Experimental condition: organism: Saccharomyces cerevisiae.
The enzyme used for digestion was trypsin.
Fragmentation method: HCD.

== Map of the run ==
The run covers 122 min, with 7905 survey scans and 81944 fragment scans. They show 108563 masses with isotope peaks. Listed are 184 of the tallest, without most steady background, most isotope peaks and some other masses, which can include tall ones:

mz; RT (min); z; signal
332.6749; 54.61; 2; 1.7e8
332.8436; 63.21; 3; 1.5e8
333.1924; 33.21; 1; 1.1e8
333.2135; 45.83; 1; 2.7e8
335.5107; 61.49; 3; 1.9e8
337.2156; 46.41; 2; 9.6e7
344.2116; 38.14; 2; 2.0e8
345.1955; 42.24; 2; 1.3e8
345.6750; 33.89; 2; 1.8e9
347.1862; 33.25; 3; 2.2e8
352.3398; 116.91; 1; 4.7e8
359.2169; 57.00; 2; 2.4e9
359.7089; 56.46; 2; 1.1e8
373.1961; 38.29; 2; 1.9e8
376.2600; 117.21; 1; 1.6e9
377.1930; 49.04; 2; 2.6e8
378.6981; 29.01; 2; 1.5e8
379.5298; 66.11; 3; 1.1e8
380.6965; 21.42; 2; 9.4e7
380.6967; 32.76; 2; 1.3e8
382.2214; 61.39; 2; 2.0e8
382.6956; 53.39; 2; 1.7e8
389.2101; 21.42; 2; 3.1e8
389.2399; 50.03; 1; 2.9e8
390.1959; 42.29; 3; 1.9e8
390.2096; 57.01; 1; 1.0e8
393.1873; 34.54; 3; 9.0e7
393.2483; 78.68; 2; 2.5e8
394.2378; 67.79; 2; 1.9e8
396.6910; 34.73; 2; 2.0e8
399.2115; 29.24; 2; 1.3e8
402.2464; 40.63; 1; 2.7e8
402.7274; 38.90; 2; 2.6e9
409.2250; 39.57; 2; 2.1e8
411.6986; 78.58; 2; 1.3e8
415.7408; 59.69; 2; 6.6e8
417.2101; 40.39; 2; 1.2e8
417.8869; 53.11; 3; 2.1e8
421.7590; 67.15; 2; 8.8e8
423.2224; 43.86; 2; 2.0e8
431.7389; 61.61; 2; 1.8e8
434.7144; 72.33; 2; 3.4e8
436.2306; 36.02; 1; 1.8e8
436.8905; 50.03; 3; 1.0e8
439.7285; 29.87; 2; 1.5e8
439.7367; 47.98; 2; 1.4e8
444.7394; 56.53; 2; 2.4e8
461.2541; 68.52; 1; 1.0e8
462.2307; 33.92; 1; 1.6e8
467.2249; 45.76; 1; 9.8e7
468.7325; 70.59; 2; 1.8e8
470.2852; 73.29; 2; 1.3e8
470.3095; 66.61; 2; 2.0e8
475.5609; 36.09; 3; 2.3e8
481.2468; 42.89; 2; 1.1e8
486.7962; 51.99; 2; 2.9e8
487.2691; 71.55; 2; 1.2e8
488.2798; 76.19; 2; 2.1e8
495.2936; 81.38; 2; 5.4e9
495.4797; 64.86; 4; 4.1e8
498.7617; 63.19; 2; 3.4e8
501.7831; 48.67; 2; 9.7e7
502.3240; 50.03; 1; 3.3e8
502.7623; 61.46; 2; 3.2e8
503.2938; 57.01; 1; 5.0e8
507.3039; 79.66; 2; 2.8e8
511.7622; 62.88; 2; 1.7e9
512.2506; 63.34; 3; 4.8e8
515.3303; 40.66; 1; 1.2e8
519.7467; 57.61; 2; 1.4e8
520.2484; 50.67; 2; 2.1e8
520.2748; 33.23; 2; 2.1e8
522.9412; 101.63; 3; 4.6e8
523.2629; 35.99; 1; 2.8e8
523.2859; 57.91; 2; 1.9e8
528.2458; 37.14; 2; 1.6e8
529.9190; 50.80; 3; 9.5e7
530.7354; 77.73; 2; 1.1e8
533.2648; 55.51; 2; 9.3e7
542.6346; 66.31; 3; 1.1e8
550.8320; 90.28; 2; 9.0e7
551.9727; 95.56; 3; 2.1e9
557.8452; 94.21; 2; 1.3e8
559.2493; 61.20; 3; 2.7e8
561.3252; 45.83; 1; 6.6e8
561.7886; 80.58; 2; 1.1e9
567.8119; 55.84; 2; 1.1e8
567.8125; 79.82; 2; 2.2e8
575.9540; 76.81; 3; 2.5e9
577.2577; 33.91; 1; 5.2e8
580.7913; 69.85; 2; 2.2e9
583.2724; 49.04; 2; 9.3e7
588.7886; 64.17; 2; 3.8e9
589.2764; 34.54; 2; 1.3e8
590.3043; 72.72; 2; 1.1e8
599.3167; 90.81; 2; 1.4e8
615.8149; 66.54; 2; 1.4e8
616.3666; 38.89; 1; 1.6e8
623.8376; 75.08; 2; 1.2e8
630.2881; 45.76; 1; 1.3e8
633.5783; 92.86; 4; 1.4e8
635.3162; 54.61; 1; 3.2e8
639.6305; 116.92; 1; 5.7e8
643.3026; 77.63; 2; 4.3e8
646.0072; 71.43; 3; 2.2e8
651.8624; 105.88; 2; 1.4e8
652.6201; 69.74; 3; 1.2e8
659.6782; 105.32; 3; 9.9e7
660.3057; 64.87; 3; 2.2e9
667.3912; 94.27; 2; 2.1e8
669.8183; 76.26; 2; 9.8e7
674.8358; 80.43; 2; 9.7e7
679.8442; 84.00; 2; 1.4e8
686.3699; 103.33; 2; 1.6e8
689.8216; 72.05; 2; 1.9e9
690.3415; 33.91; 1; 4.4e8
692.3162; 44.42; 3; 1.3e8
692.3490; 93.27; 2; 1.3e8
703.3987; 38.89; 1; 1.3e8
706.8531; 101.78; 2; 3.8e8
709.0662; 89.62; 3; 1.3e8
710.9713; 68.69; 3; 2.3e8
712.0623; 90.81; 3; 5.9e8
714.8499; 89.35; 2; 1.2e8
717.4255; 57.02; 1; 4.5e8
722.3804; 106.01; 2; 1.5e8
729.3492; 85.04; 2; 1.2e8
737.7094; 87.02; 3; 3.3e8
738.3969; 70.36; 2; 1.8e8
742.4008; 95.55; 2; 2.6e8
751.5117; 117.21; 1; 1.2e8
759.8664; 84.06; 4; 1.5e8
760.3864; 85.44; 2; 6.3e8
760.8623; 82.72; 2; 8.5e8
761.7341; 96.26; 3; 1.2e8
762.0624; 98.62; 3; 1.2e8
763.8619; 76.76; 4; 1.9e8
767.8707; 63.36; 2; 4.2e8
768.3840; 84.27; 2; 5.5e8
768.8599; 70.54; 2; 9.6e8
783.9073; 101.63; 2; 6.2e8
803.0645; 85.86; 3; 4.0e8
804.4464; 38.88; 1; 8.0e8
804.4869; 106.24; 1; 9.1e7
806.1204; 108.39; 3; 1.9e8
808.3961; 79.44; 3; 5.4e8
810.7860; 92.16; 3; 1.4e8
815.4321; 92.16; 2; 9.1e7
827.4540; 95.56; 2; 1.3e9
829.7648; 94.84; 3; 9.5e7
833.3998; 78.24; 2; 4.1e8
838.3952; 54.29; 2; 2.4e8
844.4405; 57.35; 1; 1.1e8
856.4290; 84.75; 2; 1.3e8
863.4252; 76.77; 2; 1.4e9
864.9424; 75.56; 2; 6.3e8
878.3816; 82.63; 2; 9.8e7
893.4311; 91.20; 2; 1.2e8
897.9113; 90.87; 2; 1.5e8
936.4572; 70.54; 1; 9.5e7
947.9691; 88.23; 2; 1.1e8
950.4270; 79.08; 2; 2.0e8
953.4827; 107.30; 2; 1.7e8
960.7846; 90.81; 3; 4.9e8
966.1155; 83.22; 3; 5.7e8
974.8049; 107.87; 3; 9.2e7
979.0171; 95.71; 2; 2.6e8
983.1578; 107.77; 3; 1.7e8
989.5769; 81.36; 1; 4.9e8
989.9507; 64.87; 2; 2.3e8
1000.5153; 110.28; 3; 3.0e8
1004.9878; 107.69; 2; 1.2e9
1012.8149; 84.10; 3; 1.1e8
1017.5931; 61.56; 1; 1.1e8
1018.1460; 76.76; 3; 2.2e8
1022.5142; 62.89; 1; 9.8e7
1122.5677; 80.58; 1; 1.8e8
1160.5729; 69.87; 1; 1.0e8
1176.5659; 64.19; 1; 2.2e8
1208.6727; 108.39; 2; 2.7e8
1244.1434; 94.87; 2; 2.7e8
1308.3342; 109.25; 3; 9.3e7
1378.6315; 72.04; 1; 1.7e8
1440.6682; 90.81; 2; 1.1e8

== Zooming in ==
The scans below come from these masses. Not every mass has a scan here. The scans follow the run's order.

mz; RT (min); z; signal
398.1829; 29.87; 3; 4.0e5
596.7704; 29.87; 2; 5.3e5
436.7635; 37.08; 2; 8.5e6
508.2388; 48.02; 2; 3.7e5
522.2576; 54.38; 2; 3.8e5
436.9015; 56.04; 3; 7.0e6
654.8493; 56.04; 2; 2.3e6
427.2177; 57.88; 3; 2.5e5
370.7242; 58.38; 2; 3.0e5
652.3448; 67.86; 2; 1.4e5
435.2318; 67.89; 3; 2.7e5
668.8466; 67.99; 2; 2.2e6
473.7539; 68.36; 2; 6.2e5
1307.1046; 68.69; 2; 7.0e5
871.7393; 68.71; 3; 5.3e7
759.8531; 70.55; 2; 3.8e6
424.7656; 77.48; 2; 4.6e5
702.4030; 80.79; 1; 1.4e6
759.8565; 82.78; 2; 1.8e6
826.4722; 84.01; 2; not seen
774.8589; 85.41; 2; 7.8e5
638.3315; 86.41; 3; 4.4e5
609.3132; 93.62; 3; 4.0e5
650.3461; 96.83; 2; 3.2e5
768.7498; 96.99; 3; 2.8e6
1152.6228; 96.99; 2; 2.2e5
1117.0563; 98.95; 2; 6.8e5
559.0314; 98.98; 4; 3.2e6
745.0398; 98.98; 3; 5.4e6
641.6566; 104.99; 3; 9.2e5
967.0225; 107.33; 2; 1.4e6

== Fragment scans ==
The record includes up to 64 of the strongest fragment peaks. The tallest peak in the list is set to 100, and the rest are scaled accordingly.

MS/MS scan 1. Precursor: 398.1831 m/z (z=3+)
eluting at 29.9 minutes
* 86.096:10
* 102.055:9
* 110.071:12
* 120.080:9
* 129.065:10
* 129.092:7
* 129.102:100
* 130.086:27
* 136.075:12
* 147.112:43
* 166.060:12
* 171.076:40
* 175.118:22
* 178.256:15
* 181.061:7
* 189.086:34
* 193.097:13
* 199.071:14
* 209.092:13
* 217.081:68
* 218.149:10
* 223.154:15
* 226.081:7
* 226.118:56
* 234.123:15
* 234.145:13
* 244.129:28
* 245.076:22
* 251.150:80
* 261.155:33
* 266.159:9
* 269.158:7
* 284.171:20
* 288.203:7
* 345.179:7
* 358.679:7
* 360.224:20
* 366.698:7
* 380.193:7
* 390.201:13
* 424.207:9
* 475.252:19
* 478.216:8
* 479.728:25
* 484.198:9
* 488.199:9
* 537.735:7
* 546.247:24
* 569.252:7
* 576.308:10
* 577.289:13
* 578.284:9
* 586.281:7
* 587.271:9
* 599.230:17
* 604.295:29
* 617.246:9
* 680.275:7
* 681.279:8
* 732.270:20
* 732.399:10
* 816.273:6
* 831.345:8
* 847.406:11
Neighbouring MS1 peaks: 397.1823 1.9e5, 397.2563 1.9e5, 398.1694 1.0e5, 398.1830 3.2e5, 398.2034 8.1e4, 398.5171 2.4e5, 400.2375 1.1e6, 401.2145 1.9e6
Marked peaks: 129.10 (y1-H2O), 217.08 (b2), 147.11 (y1), 189.09 (a2), 261.16 (y2), 604.30 (y5), 244.13 (y2-NH3), 130.09 (y1-NH3), 479.73 (y8-H2O++), 546.25 (y9++), 360.22 (y3), 475.25 (y4), 199.07 (b2-H2O), 847.41 (y7), 732.40 (y6), 102.06 (immonium E), 424.21 (y7++), 488.20 (int DEDK), 587.27 (y5-NH3), 537.74 (y9-NH3++), 366.70 (y6++), 586.28 (y5-H2O)
Ranking: {"TDEDKEDVNK": 0.99}

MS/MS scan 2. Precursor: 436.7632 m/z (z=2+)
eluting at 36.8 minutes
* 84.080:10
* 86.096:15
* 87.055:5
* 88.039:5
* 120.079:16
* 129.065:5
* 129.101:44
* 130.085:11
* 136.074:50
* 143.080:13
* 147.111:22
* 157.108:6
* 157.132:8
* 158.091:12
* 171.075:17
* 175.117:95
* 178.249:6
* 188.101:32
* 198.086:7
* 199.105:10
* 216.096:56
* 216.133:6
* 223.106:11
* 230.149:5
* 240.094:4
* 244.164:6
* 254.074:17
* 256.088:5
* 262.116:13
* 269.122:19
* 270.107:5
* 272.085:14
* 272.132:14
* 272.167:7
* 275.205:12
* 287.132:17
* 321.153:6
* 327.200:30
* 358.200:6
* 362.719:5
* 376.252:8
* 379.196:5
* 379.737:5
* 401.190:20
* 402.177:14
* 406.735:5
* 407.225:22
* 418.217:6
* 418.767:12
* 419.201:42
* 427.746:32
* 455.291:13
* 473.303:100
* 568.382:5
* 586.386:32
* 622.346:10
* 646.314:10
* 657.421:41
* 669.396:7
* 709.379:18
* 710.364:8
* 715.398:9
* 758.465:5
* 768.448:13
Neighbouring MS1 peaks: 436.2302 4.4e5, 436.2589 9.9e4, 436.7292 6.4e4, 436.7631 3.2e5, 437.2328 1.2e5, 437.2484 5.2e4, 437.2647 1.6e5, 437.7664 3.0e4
Marked peaks: 473.30 (y4), 216.10 (b2), 129.10 (y1-H2O), 657.42 (y6), 188.10 (a2), 586.39 (y5), 327.20 (int PTK), 147.11 (y1), 269.12 (b3-H2O), 709.38 (b7-NH3), 287.13 (b3), 86.10 (immonium L/I), 455.29 (y4-H2O), 275.21 (y2), 130.09 (y1-NH3), 84.08 (immonium K-NH3), 376.25 (y3), 198.09 (b2-H2O), 87.06 (a1), 758.47 (y7), 379.74 (y7++), 270.11 (b3-NH3)
Ranking: {"NTAIPTKK": 0.99}

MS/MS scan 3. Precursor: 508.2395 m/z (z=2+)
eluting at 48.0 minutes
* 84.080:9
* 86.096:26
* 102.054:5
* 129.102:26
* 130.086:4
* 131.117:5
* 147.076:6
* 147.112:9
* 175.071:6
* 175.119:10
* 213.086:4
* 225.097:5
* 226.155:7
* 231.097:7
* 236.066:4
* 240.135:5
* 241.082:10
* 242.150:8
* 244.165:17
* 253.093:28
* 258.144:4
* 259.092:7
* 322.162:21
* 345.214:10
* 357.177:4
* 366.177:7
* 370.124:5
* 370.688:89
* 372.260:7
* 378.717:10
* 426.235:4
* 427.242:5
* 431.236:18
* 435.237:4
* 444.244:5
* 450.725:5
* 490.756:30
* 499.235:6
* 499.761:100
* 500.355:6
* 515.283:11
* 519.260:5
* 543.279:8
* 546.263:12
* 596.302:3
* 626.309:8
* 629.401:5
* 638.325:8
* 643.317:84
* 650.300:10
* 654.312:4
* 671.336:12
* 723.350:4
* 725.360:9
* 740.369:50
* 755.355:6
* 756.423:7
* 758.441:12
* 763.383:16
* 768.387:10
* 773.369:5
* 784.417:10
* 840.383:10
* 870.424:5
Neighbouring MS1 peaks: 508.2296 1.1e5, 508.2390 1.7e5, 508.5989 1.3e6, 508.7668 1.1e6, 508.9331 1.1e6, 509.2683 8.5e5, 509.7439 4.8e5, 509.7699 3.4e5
Marked peaks: 253.09 (b2), 86.10 (immonium L/I), 129.10 (y1-H2O), 763.38 (y6), 650.30 (y5), 345.21 (y3), 147.11 (y1), 84.08 (immonium K-NH3), 366.18 (b3), 499.24 (p-H2O++), 450.73 (y7++), 519.26 (y4), 225.10 (a2), 130.09 (y1-NH3)
Ranking: {"DHIMC[+71.0371]PTK": 0.85, "DHIMC[+71.0371]TPK": 0.05}

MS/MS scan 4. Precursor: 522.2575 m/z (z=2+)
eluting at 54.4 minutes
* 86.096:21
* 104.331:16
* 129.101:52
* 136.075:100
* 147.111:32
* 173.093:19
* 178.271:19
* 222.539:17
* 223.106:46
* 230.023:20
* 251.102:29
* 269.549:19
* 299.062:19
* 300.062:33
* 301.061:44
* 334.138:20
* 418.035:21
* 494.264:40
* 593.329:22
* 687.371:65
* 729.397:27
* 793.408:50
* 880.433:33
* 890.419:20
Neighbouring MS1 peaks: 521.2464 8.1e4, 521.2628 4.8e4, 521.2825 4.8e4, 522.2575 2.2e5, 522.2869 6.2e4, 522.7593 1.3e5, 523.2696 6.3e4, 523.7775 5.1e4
Marked peaks: 136.08 (immonium Y), 129.10 (y1-H2O), 793.41 (y7), 223.11 (a2), 494.26 (y4), 880.43 (y8), 147.11 (y1), 251.10 (b2), 593.33 (y5)
Ranking: {"YSEAVTM(+15.99)VK": 0.99}

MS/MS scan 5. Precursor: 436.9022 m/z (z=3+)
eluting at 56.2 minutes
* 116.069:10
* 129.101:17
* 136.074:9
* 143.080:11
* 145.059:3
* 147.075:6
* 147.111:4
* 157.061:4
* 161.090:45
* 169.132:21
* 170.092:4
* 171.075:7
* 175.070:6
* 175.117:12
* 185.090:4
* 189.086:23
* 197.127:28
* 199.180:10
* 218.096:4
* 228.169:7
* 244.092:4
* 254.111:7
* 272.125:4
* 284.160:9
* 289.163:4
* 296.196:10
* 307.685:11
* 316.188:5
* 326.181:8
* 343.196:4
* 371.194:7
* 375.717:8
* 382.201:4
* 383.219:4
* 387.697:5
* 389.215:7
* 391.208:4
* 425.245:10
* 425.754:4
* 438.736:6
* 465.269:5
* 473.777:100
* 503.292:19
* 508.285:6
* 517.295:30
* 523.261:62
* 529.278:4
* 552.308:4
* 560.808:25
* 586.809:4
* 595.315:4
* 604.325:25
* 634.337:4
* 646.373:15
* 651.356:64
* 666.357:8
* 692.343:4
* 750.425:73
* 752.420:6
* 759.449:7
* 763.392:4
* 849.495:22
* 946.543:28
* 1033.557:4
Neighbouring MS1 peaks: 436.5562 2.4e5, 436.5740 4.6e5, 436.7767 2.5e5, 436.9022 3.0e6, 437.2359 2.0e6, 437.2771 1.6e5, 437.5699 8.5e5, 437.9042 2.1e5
Marked peaks: 473.78 (y8++), 750.43 (y6), 651.36 (y5), 523.26 (y4), 161.09 (a2), 517.30 (y9++), 197.13 (int PV), 946.54 (y8), 560.81 (y10++), 604.33 (y11++), 189.09 (b2), 849.50 (y7), 169.13 (int PV-CO), 175.12 (y1), 296.20 (int PVV), 425.25 (y7++), 284.16 (int SPV), 326.18 (y5++), 375.72 (y6++), 228.17 (int VK), 254.11 (int SSP-H2O), 371.19 (int SSPV), 171.08 (b2-H2O), 508.29 (y9-H2O++), 147.08 (int SS-CO), 175.07 (int SS), 465.27 (y8-NH3++), 272.13 (int SSP), 634.34 (y5-NH3), 595.32 (y11-H2O++), 157.06 (int SS-H2O), 289.16 (y2), 185.09 (int SP)
Ranking: {"TSSSPVVKSFNR": 0.99}

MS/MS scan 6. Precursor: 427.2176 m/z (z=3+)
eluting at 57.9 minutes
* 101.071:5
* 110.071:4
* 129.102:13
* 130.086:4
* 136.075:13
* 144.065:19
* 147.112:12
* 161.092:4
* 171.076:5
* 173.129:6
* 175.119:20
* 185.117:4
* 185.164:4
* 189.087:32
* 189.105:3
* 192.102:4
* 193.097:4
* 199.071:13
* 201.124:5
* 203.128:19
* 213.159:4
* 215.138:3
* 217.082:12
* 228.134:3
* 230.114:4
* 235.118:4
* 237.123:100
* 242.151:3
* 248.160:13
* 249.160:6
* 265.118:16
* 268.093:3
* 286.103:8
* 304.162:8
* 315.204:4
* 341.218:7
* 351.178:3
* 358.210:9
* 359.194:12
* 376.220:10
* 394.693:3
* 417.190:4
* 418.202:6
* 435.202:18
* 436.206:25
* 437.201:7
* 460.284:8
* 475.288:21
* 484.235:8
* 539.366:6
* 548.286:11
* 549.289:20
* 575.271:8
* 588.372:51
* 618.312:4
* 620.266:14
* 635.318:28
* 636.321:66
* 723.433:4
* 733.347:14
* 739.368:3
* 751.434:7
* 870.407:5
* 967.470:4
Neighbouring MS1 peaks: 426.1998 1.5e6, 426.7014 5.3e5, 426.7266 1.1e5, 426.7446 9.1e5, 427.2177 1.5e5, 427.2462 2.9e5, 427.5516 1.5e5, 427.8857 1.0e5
Marked peaks: 175.12 (y1), 733.35 (y6), 620.27 (y5), 484.24 (y8++), 304.16 (y2), 575.27 (y10-NH3++), 418.20 (y3), 870.41 (y7), 101.07 (immonium Q), 110.07 (immonium H), 967.47 (y8), 242.15 (b2)
Ranking: {"IQAPHISDNER": 0.90}

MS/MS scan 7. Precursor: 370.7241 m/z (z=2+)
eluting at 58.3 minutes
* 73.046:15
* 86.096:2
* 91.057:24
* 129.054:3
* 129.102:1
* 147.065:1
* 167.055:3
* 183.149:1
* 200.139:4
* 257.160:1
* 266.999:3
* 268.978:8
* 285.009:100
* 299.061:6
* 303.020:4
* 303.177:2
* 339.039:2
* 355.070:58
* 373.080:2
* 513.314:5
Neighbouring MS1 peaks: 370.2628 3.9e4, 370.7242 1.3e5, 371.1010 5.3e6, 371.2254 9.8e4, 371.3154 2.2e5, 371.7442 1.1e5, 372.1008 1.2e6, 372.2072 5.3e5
Marked peaks: 513.31 (y5), 200.14 (a2), 86.10 (immonium L/I), 303.18 (y3), 257.16 (y5++)
Ranking: {"NIPIAGR": 0.35}

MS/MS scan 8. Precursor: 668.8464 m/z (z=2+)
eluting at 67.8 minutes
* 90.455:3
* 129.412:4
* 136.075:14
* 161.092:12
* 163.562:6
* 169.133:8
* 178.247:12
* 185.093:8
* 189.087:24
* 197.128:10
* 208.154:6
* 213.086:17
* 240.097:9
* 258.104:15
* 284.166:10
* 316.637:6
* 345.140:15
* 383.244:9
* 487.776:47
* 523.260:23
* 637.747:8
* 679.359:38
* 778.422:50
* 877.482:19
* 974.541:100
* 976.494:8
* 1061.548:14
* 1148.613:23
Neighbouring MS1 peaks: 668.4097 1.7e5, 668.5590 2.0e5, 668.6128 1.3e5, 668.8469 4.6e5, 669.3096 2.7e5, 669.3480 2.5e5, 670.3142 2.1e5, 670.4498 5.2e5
Compared with scan 5, the neutral mass is about 27.99 Da heavier. Recurring here: scan 5's b2 and y4. Shifted by that mass, divided by the ion's charge: scan 5's y5 to 679.36, y6 to 778.42, y7 to 877.48, y8 to 974.54, y8++ to 487.78.
Marked peaks: 974.54 (y8), 778.42 (y6), 487.78 (y8++), 679.36 (y5), 189.09 (b2), 523.26 (y4), 1148.61 (y10), 877.48 (y7), 345.14 (b4-H2O), 258.10 (b3-H2O), 161.09 (a2), 197.13 (int PV), 169.13 (int PV-CO), 185.09 (int SP)
Ranking: {"TSSSPVVK(+27.99)SFNR": 0.90}

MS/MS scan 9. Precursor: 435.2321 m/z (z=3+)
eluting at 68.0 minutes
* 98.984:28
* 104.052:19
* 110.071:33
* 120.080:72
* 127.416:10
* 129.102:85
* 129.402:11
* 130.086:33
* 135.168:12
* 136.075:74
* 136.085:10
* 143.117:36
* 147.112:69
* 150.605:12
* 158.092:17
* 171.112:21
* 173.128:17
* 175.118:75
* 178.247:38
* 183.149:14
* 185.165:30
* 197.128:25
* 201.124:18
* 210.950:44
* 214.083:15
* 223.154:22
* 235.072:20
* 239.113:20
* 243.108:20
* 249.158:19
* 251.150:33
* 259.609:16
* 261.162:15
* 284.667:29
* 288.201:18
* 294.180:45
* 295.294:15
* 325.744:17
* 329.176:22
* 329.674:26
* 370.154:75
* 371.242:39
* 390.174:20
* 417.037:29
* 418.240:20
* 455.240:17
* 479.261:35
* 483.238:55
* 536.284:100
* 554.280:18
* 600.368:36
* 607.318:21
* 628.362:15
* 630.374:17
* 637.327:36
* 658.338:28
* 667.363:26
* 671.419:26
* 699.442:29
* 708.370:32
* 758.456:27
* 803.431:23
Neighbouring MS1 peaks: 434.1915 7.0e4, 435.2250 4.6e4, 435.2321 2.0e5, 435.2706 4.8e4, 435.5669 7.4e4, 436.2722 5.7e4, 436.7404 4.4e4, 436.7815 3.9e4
Marked peaks: 536.28 (y6), 129.10 (y1-H2O), 370.15 (b3), 120.08 (immonium F), 147.11 (y1), 483.24 (b4), 294.18 (y2), 637.33 (y7), 479.26 (y5), 110.07 (immonium H), 130.09 (y1-NH3), 708.37 (y8), 667.36 (b6), 803.43 (y9-H2O), 243.11 (int GGGA), 104.05 (immonium M), 455.24 (a4)
Ranking: {"MTHIIATGGGAFK": 0.99}

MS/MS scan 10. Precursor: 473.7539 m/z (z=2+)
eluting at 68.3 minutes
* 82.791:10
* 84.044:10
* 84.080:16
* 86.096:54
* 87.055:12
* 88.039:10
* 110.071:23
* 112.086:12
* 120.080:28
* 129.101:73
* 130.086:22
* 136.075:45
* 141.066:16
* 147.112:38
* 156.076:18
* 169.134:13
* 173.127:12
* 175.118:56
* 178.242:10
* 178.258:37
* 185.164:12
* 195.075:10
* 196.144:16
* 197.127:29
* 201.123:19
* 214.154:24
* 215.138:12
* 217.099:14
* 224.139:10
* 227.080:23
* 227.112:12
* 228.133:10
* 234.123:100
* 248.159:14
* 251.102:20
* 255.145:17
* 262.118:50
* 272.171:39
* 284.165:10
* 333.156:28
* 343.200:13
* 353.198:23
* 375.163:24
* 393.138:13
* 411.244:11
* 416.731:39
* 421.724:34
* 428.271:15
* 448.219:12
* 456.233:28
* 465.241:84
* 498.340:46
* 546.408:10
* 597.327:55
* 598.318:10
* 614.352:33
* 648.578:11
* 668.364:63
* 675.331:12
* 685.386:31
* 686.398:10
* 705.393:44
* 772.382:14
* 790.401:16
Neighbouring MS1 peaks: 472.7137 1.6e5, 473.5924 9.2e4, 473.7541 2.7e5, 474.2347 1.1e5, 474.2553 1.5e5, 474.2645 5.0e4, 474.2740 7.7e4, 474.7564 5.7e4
Marked peaks: 234.12 (a2), 465.24 (p-NH3++), 668.36 (y5-NH3), 175.12 (y1), 597.33 (y4-NH3), 262.12 (b2), 272.17 (y2), 416.73 (y6++), 614.35 (y4), 685.39 (y5), 333.16 (b3), 120.08 (immonium F), 255.15 (y2-NH3), 428.27 (y3), 772.38 (b6), 343.20 (y5++), 675.33 (b5), 87.06 (a1), 112.09 (immonium R-NH3), 411.24 (y3-NH3)
Ranking: {"NFAWRPR": 0.99}

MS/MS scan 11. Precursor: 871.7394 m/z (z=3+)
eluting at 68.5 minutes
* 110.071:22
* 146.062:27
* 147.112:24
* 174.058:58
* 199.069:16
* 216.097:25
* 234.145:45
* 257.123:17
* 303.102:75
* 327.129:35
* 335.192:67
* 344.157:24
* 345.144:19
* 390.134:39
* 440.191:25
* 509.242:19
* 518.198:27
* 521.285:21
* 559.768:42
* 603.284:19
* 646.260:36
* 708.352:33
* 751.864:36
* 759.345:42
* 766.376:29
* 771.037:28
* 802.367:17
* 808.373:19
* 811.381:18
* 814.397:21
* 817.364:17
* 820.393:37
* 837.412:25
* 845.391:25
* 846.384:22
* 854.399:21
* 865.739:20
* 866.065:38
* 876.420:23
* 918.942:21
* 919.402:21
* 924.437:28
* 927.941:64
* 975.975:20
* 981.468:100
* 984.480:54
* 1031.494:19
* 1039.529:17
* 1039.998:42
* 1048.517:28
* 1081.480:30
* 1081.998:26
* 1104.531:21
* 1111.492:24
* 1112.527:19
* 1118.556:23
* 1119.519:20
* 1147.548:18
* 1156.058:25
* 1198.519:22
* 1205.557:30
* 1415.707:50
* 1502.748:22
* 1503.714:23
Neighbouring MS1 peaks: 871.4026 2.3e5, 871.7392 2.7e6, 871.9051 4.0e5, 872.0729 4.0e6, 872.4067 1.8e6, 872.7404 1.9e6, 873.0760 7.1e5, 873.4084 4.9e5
Marked peaks: 981.47 (y10), 303.10 (b2), 335.19 (y3), 927.94 (y18++), 174.06 (b1), 984.48 (y19++), 1415.71 (y14), 234.15 (y2), 559.77 (y11++), 1040.00 (y20-NH3++), 759.35 (b6), 390.13 (b3), 866.07 (p-NH3+++), 820.39 (y16++), 646.26 (b5), 751.86 (y15++), 708.35 (y14++), 1081.48 (b20-H2O++), 1205.56 (y12), 766.38 (y7), 1048.52 (y20++), 924.44 (y9), 771.04 (y22+++), 146.06 (a1), 518.20 (b4), 1156.06 (y22++), 216.10 (int SQ), 837.41 (y8), 845.39 (b15++), 440.19 (int SQHS), 344.16 (int SQQ), 147.11 (y1), 1111.49 (b9), 1198.52 (b10), 110.07 (immonium H), 1502.75 (y15), 918.94 (y18-H2O++), 521.29 (y5), 865.74 (p-H2O+++), 975.98 (y19-NH3++), 808.37 (b14-NH3++), 603.28 (y12++), 1112.53 (y21++), 1147.55 (y22-NH3++), 811.38 (y16-H2O++), 257.12 (int QQ)
Ranking: {"[+42.0106]-MESQQLSQHSPISHGSAC[+71.0371]ASVTSK": 0.90}

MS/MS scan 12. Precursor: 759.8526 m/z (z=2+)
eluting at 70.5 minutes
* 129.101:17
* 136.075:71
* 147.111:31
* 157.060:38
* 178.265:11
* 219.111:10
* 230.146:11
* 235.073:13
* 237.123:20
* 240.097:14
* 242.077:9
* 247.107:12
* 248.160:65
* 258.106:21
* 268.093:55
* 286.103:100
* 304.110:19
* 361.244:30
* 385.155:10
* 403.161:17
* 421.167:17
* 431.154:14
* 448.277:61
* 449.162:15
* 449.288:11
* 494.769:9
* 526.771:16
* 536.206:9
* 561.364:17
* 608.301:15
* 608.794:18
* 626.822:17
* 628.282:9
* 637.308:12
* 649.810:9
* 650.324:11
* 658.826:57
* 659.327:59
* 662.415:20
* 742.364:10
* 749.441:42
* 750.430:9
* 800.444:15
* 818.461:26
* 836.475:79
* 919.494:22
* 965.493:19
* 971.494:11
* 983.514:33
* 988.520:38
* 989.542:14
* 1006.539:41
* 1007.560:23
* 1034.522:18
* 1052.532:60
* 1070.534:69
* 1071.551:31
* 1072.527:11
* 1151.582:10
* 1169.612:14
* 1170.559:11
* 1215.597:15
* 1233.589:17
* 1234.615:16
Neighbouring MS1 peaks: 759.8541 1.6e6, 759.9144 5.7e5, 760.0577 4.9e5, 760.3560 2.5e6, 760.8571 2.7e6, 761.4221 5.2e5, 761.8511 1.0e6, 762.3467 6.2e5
Marked peaks: 286.10 (b3-H2O), 836.48 (y8), 136.08 (immonium Y), 248.16 (y2), 448.28 (y4), 1052.53 (y10), 659.33 (y12++ isotope), 658.83 (y12++), 749.44 (y7), 983.51 (y9), 147.11 (y1), 361.24 (y3), 818.46 (y8-H2O), 662.42 (y6), 304.11 (b3), 965.49 (y9-H2O), 1034.52 (y10-H2O), 561.36 (y5), 626.82 (y12-CH4SO++), 129.10 (y1-H2O), 526.77 (y10++), 608.30 (y11++), 449.16 (b4-H2O), 1215.60 (y11), 235.07 (int M(+15.99)S), 230.15 (y2-H2O), 536.21 (b5), 649.81 (y12-H2O++), 494.77 (y10-CH4SO++)
Ranking: {"DSTYS(-18.01)M(+15.99)SSTLSLTK": 0.30, "DST(-18.01)YSM(+15.99)SSTLSLTK": 0.25, "D(-18.01)STYSM(+15.99)SSTLSLTK": 0.10, "DS(-18.01)TYSM(+15.99)SSTLSLTK": 0.10}

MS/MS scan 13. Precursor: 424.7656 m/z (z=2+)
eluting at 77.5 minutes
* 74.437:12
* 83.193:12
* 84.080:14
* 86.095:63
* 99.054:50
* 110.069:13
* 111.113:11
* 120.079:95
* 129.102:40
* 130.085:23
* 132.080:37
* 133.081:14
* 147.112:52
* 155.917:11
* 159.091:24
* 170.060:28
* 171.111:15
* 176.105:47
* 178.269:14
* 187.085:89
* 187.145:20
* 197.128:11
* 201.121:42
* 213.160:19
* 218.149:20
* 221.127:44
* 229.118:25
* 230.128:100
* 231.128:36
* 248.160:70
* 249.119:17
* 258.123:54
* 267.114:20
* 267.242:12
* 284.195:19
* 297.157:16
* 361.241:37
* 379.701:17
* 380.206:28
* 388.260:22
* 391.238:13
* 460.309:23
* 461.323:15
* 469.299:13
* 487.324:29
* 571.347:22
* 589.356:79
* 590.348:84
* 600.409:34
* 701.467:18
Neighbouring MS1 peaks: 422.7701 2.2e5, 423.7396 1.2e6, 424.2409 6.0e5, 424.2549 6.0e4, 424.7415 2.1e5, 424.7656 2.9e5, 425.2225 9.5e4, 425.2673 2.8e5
Marked peaks: 120.08 (immonium F), 86.10 (immonium L/I), 147.11 (y1), 221.13 (a2), 201.12 (y2-NH3), 129.10 (y1-H2O), 600.41 (y6), 487.32 (y5), 130.09 (y1-NH3), 388.26 (y4), 218.15 (y2), 284.20 (int IVA), 701.47 (y7), 249.12 (b2), 84.08 (immonium K-NH3)
Ranking: {"FTIVAVAK": 0.99}

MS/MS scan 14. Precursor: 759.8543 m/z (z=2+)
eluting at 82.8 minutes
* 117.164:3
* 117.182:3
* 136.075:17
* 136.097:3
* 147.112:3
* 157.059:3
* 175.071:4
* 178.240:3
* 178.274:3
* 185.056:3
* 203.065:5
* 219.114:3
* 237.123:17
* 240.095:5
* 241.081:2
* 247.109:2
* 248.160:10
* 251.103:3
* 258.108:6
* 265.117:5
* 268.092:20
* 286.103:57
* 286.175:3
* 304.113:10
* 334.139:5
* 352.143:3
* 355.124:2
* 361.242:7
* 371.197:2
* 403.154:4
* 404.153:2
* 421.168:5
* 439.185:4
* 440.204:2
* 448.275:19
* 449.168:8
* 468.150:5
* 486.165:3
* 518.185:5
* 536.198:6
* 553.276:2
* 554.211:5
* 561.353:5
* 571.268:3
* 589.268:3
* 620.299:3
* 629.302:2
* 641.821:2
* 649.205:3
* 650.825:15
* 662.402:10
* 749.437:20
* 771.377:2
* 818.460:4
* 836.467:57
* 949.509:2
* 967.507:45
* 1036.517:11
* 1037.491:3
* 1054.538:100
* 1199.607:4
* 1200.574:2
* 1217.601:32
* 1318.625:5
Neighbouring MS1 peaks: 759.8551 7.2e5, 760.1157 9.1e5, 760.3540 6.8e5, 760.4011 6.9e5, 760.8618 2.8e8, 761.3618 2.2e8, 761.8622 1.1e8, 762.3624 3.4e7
Marked peaks: 286.10 (b3), 836.47 (y8), 749.44 (y7), 268.09 (b3-H2O), 448.28 (y4), 136.08 (immonium Y), 248.16 (y2), 662.40 (y6), 449.17 (b4), 361.24 (y3), 536.20 (b5), 258.11 (a3), 561.35 (y5), 334.14 (int ST(-18.01)Y), 203.07 (b2), 421.17 (a4), 518.19 (b5-H2O), 175.07 (a2), 818.46 (y8-H2O), 185.06 (b2-H2O), 147.11 (y1), 251.10 (int YS), 247.11 (int T(-18.01)Y)
Ranking: {"DST(-18.01)YSM(+15.99)SSTLSLTK": 0.60, "DSTYS(-18.01)M(+15.99)SSTLSLTK": 0.20}

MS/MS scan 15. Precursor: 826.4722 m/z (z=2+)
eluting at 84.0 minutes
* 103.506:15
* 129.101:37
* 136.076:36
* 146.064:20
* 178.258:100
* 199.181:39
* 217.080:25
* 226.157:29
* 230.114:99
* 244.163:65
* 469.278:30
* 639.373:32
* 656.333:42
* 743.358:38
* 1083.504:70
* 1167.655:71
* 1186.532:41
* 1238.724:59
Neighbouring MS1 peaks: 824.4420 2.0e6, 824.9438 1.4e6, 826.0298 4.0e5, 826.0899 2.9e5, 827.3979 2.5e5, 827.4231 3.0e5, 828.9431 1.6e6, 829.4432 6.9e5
Marked peaks: 230.11 (b2), 1167.66 (y13), 244.16 (y2), 1238.72 (y14), 129.10 (y1-H2O), 639.37 (y7), 469.28 (y5)
Ranking: {"TQIAAGSATVLGLGPAPK": 0.90}

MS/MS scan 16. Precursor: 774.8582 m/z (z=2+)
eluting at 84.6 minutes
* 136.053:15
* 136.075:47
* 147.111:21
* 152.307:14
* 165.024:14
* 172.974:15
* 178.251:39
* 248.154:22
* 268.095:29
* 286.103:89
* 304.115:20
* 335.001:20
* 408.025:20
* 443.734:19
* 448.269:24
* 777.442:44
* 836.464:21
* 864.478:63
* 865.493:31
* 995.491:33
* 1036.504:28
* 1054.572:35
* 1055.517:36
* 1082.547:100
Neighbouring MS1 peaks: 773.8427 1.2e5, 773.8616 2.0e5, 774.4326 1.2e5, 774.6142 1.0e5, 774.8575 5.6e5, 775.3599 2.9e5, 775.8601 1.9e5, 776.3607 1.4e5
Marked peaks: 1082.55 (y10), 286.10 (b3-H2O), 864.48 (y8), 136.08 (immonium Y), 777.44 (y7), 995.49 (y9), 448.27 (y4), 147.11 (y1), 304.12 (b3)
Ranking: {"DSTYSMSS(+27.99)TLSLTK": 0.55, "DSTYSMSST(+27.99)LSLTK": 0.20, "DSTYSMSSTLS(+27.99)LTK": 0.05}

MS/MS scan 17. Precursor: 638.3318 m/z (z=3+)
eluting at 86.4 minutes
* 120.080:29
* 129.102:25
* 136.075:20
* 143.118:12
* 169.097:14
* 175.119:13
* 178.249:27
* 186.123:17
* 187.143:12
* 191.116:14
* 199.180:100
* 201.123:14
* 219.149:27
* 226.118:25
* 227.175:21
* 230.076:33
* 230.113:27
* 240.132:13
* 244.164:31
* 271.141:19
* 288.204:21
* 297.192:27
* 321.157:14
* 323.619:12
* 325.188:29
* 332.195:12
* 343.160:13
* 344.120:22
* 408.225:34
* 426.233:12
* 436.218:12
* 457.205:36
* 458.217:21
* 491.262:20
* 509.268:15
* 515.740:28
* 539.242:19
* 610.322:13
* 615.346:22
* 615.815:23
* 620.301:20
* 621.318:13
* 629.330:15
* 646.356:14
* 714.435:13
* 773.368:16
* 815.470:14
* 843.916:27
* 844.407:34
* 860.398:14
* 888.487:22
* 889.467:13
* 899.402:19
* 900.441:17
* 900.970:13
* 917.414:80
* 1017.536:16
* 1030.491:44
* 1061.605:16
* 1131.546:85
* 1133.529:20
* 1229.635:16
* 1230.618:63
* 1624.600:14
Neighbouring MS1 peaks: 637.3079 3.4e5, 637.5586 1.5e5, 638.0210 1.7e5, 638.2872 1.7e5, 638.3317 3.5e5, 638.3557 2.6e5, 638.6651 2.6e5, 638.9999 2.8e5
Marked peaks: 199.18 (a2), 1131.55 (y10), 917.41 (y8), 1230.62 (y11), 1030.49 (y9), 457.21 (int INDN), 843.92 (y15++), 129.10 (y1-H2O), 615.82 (y11++), 344.12 (int NDN), 458.22 (y3), 227.18 (b2), 899.40 (y8-H2O), 900.44 (y16++), 773.37 (y6), 860.40 (y7), 321.16 (y2), 343.16 (int IND)
Ranking: {"IINDNLVTIGSSLDHC[+71.0371]K": 0.90}

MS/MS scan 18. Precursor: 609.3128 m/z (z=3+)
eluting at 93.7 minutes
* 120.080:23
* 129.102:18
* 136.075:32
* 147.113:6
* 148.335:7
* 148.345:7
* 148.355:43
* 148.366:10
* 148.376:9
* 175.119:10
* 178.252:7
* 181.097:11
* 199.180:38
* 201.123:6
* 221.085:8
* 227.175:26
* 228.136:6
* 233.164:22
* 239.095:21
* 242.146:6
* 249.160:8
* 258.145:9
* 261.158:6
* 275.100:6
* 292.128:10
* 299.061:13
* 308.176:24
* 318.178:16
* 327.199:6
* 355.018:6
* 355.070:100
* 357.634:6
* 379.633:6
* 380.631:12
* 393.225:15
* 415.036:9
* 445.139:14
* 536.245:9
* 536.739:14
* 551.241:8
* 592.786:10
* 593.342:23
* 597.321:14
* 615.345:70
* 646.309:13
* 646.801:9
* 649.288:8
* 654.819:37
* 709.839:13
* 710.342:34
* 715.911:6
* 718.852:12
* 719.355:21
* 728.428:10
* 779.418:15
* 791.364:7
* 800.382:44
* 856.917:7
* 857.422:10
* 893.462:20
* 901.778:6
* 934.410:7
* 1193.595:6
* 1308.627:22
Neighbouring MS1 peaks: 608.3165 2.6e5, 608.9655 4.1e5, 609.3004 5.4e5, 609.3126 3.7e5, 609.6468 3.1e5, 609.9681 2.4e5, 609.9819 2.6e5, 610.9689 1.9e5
Marked peaks: 800.38 (y13++), 199.18 (a2), 654.82 (y11++), 710.34 (y12-NH3++), 136.08 (immonium Y), 227.18 (b2), 120.08 (immonium F), 593.34 (y5), 1308.63 (y11), 893.46 (y7), 779.42 (y6), 393.23 (y3), 646.31 (y11-NH3++), 709.84 (y12-H2O++), 718.85 (y12++), 857.42 (y14++ isotope), 175.12 (y1), 856.92 (y14++), 791.36 (y13-H2O++), 1193.60 (y10)
Ranking: {"ILYQN(+0.98)GDKNWSIFAR": 0.98}

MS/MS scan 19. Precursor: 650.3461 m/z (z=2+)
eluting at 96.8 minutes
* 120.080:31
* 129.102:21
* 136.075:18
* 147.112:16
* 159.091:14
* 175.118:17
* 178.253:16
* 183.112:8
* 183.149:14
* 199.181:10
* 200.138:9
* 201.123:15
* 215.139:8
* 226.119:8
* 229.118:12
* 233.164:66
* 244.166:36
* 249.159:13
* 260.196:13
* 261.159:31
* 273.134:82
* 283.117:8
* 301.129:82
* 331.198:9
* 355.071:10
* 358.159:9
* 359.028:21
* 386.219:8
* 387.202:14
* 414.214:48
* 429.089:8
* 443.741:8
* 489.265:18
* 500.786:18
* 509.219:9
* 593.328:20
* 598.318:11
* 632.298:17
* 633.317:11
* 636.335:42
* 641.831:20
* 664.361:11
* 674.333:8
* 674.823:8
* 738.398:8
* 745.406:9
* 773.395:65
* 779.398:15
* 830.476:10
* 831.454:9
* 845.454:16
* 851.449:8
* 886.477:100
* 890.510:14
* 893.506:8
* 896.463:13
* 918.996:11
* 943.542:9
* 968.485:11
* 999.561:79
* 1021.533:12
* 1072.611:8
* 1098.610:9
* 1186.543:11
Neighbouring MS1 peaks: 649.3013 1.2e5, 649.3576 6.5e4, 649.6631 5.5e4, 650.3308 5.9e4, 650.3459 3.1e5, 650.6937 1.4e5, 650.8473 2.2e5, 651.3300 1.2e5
Marked peaks: 886.48 (y8), 301.13 (b2), 273.13 (a2), 999.56 (y9), 773.40 (y7), 414.21 (b3), 636.34 (y6), 244.17 (y2), 120.08 (immonium F), 129.10 (y1-H2O), 593.33 (y10++), 641.83 (p-NH3++), 489.27 (y5), 147.11 (y1), 159.09 (immonium W), 387.20 (y7++), 664.36 (b5), 331.20 (y3), 443.74 (y8++), 386.22 (a3), 283.12 (b2-H2O)
Ranking: {"NWILHFGTSPK": 0.99}

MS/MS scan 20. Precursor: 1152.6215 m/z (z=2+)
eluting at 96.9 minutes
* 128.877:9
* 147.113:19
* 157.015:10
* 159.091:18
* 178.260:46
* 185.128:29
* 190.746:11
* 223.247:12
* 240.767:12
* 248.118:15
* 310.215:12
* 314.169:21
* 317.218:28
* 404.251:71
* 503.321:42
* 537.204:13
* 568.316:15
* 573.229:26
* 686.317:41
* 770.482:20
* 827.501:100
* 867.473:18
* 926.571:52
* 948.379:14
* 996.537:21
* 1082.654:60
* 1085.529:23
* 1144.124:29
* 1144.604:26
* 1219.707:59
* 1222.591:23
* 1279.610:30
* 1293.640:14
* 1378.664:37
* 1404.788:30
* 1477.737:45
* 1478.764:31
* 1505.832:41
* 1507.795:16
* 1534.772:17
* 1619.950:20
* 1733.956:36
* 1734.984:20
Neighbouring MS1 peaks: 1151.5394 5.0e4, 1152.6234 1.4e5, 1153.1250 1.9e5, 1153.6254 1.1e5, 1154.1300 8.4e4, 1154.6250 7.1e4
Marked peaks: 827.50 (y9), 404.25 (y4), 1082.65 (y12), 1219.71 (y13), 926.57 (y10), 1477.74 (b14), 503.32 (y5), 686.32 (b6), 1505.83 (y16), 1378.66 (b13), 1733.96 (y18), 1279.61 (b12), 1404.79 (y15), 1144.12 (p-NH3++), 185.13 (b2), 317.22 (y3), 1085.53 (b10), 1222.59 (b11), 314.17 (b3), 770.48 (y8), 147.11 (y1), 159.09 (immonium W), 867.47 (y18++), 1534.77 (b15)
Ranking: {"IAEWADITNAHGVVGPGIVSGLK": 0.99}

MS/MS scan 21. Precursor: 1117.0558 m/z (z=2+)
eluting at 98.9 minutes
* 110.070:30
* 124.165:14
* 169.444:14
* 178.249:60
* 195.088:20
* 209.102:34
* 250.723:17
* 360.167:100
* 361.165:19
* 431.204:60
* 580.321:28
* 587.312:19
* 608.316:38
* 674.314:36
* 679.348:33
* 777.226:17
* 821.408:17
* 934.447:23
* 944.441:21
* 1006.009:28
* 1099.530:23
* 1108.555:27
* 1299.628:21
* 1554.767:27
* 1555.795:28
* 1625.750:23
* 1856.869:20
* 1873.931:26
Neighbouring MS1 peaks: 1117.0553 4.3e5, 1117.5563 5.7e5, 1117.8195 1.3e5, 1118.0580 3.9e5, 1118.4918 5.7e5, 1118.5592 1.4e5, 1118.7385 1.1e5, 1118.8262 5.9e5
Marked peaks: 360.17 (y3), 431.20 (y4), 608.32 (b5), 674.31 (y7), 209.10 (int HA), 679.35 (b6), 110.07 (immonium H), 1006.01 (b18++), 580.32 (a5), 1554.77 (y14), 1108.56 (p-NH3++), 1873.93 (b17), 1299.63 (b11), 195.09 (int HG), 821.41 (y8)
Ranking: {"LKDNHATYQLDLFSGVAHGF": 0.90}

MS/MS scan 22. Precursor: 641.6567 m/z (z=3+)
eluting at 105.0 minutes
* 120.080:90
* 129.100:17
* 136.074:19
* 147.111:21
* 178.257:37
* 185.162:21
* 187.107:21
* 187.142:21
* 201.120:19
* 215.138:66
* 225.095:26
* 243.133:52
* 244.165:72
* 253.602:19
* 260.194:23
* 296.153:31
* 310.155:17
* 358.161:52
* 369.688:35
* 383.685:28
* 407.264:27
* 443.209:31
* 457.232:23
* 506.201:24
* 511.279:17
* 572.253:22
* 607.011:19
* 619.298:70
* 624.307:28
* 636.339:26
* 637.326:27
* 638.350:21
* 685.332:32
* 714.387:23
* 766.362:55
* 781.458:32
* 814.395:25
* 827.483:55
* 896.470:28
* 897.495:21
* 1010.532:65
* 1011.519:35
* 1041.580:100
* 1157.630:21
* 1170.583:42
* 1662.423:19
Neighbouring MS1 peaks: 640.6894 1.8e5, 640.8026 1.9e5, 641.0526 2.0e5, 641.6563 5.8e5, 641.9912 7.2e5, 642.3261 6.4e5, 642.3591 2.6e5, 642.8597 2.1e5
Marked peaks: 120.08 (immonium F), 619.30 (b6), 1010.53 (y8), 766.36 (b7), 781.46 (y6), 896.47 (y7), 383.69 (b7++), 407.26 (y3), 225.10 (b2), 506.20 (b5), 260.19 (y2), 147.11 (y1), 129.10 (y1-H2O), 310.16 (b6++)
Ranking: {"SHSHGLFFNDFNLFLK": 0.99}

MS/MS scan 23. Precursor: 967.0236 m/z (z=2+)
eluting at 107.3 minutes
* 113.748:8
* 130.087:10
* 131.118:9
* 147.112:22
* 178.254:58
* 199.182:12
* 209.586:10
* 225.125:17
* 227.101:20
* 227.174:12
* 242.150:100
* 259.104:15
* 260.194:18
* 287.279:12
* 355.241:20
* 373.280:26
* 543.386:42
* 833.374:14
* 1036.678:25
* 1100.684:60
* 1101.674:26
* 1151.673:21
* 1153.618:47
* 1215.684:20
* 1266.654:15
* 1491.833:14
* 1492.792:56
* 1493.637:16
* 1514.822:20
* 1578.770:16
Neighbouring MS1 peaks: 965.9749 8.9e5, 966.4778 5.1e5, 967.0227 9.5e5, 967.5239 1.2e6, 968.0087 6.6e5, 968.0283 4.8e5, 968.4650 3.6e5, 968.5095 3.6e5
Marked peaks: 242.15 (b2), 1100.68 (y10), 543.39 (y5), 373.28 (y3), 1036.68 (y10-CH4SO), 147.11 (y1), 1215.68 (y11), 355.24 (b3), 260.19 (y2), 225.13 (b2-NH3), 833.37 (b7), 199.18 (int LI-CO), 227.17 (int LI), 130.09 (y1-NH3)
Ranking: {"LQLSEM(+15.99)DPSM(+15.99)LIGILIK": 0.99}

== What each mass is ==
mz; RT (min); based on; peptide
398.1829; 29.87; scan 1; TDEDKEDVNK
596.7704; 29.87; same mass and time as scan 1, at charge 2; TDEDKEDVNK
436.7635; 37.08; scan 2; NTAIPTKK
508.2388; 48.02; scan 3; DHIMC[+71.0371]PTK
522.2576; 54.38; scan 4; YSEAVTM(+15.99)VK
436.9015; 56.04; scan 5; TSSSPVVKSFNR
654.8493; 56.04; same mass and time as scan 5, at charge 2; TSSSPVVKSFNR
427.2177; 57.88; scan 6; IQAPHISDNER
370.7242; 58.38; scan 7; NIPIAGR (only a guess)
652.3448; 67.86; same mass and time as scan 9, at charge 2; MTHIIATGGGAFK
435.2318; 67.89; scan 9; MTHIIATGGGAFK
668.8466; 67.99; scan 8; TSSSPVVK(+27.99)SFNR
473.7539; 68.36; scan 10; NFAWRPR
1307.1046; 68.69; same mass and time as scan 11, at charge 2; [+42.0106]-MESQQLSQHSPISHGSAC[+71.0371]ASVTSK
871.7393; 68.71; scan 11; [+42.0106]-MESQQLSQHSPISHGSAC[+71.0371]ASVTSK
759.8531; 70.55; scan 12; DSTYS(-18.01)M(+15.99)SSTLSLTK (only a guess)
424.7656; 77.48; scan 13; FTIVAVAK
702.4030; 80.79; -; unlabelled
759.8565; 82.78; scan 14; DST(-18.01)YSM(+15.99)SSTLSLTK (site uncertain)
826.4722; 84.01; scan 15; TQIAAGSATVLGLGPAPK
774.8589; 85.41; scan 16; DSTYSMSS(+27.99)TLSLTK (uncertain)
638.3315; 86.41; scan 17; IINDNLVTIGSSLDHC[+71.0371]K
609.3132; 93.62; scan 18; ILYQN(+0.98)GDKNWSIFAR
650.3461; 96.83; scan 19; NWILHFGTSPK
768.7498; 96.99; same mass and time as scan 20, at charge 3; IAEWADITNAHGVVGPGIVSGLK
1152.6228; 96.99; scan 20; IAEWADITNAHGVVGPGIVSGLK
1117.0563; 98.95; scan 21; LKDNHATYQLDLFSGVAHGF
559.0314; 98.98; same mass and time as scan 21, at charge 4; LKDNHATYQLDLFSGVAHGF
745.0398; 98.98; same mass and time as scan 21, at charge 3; LKDNHATYQLDLFSGVAHGF
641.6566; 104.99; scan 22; SHSHGLFFNDFNLFLK
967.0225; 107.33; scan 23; LQLSEM(+15.99)DPSM(+15.99)LIGILIK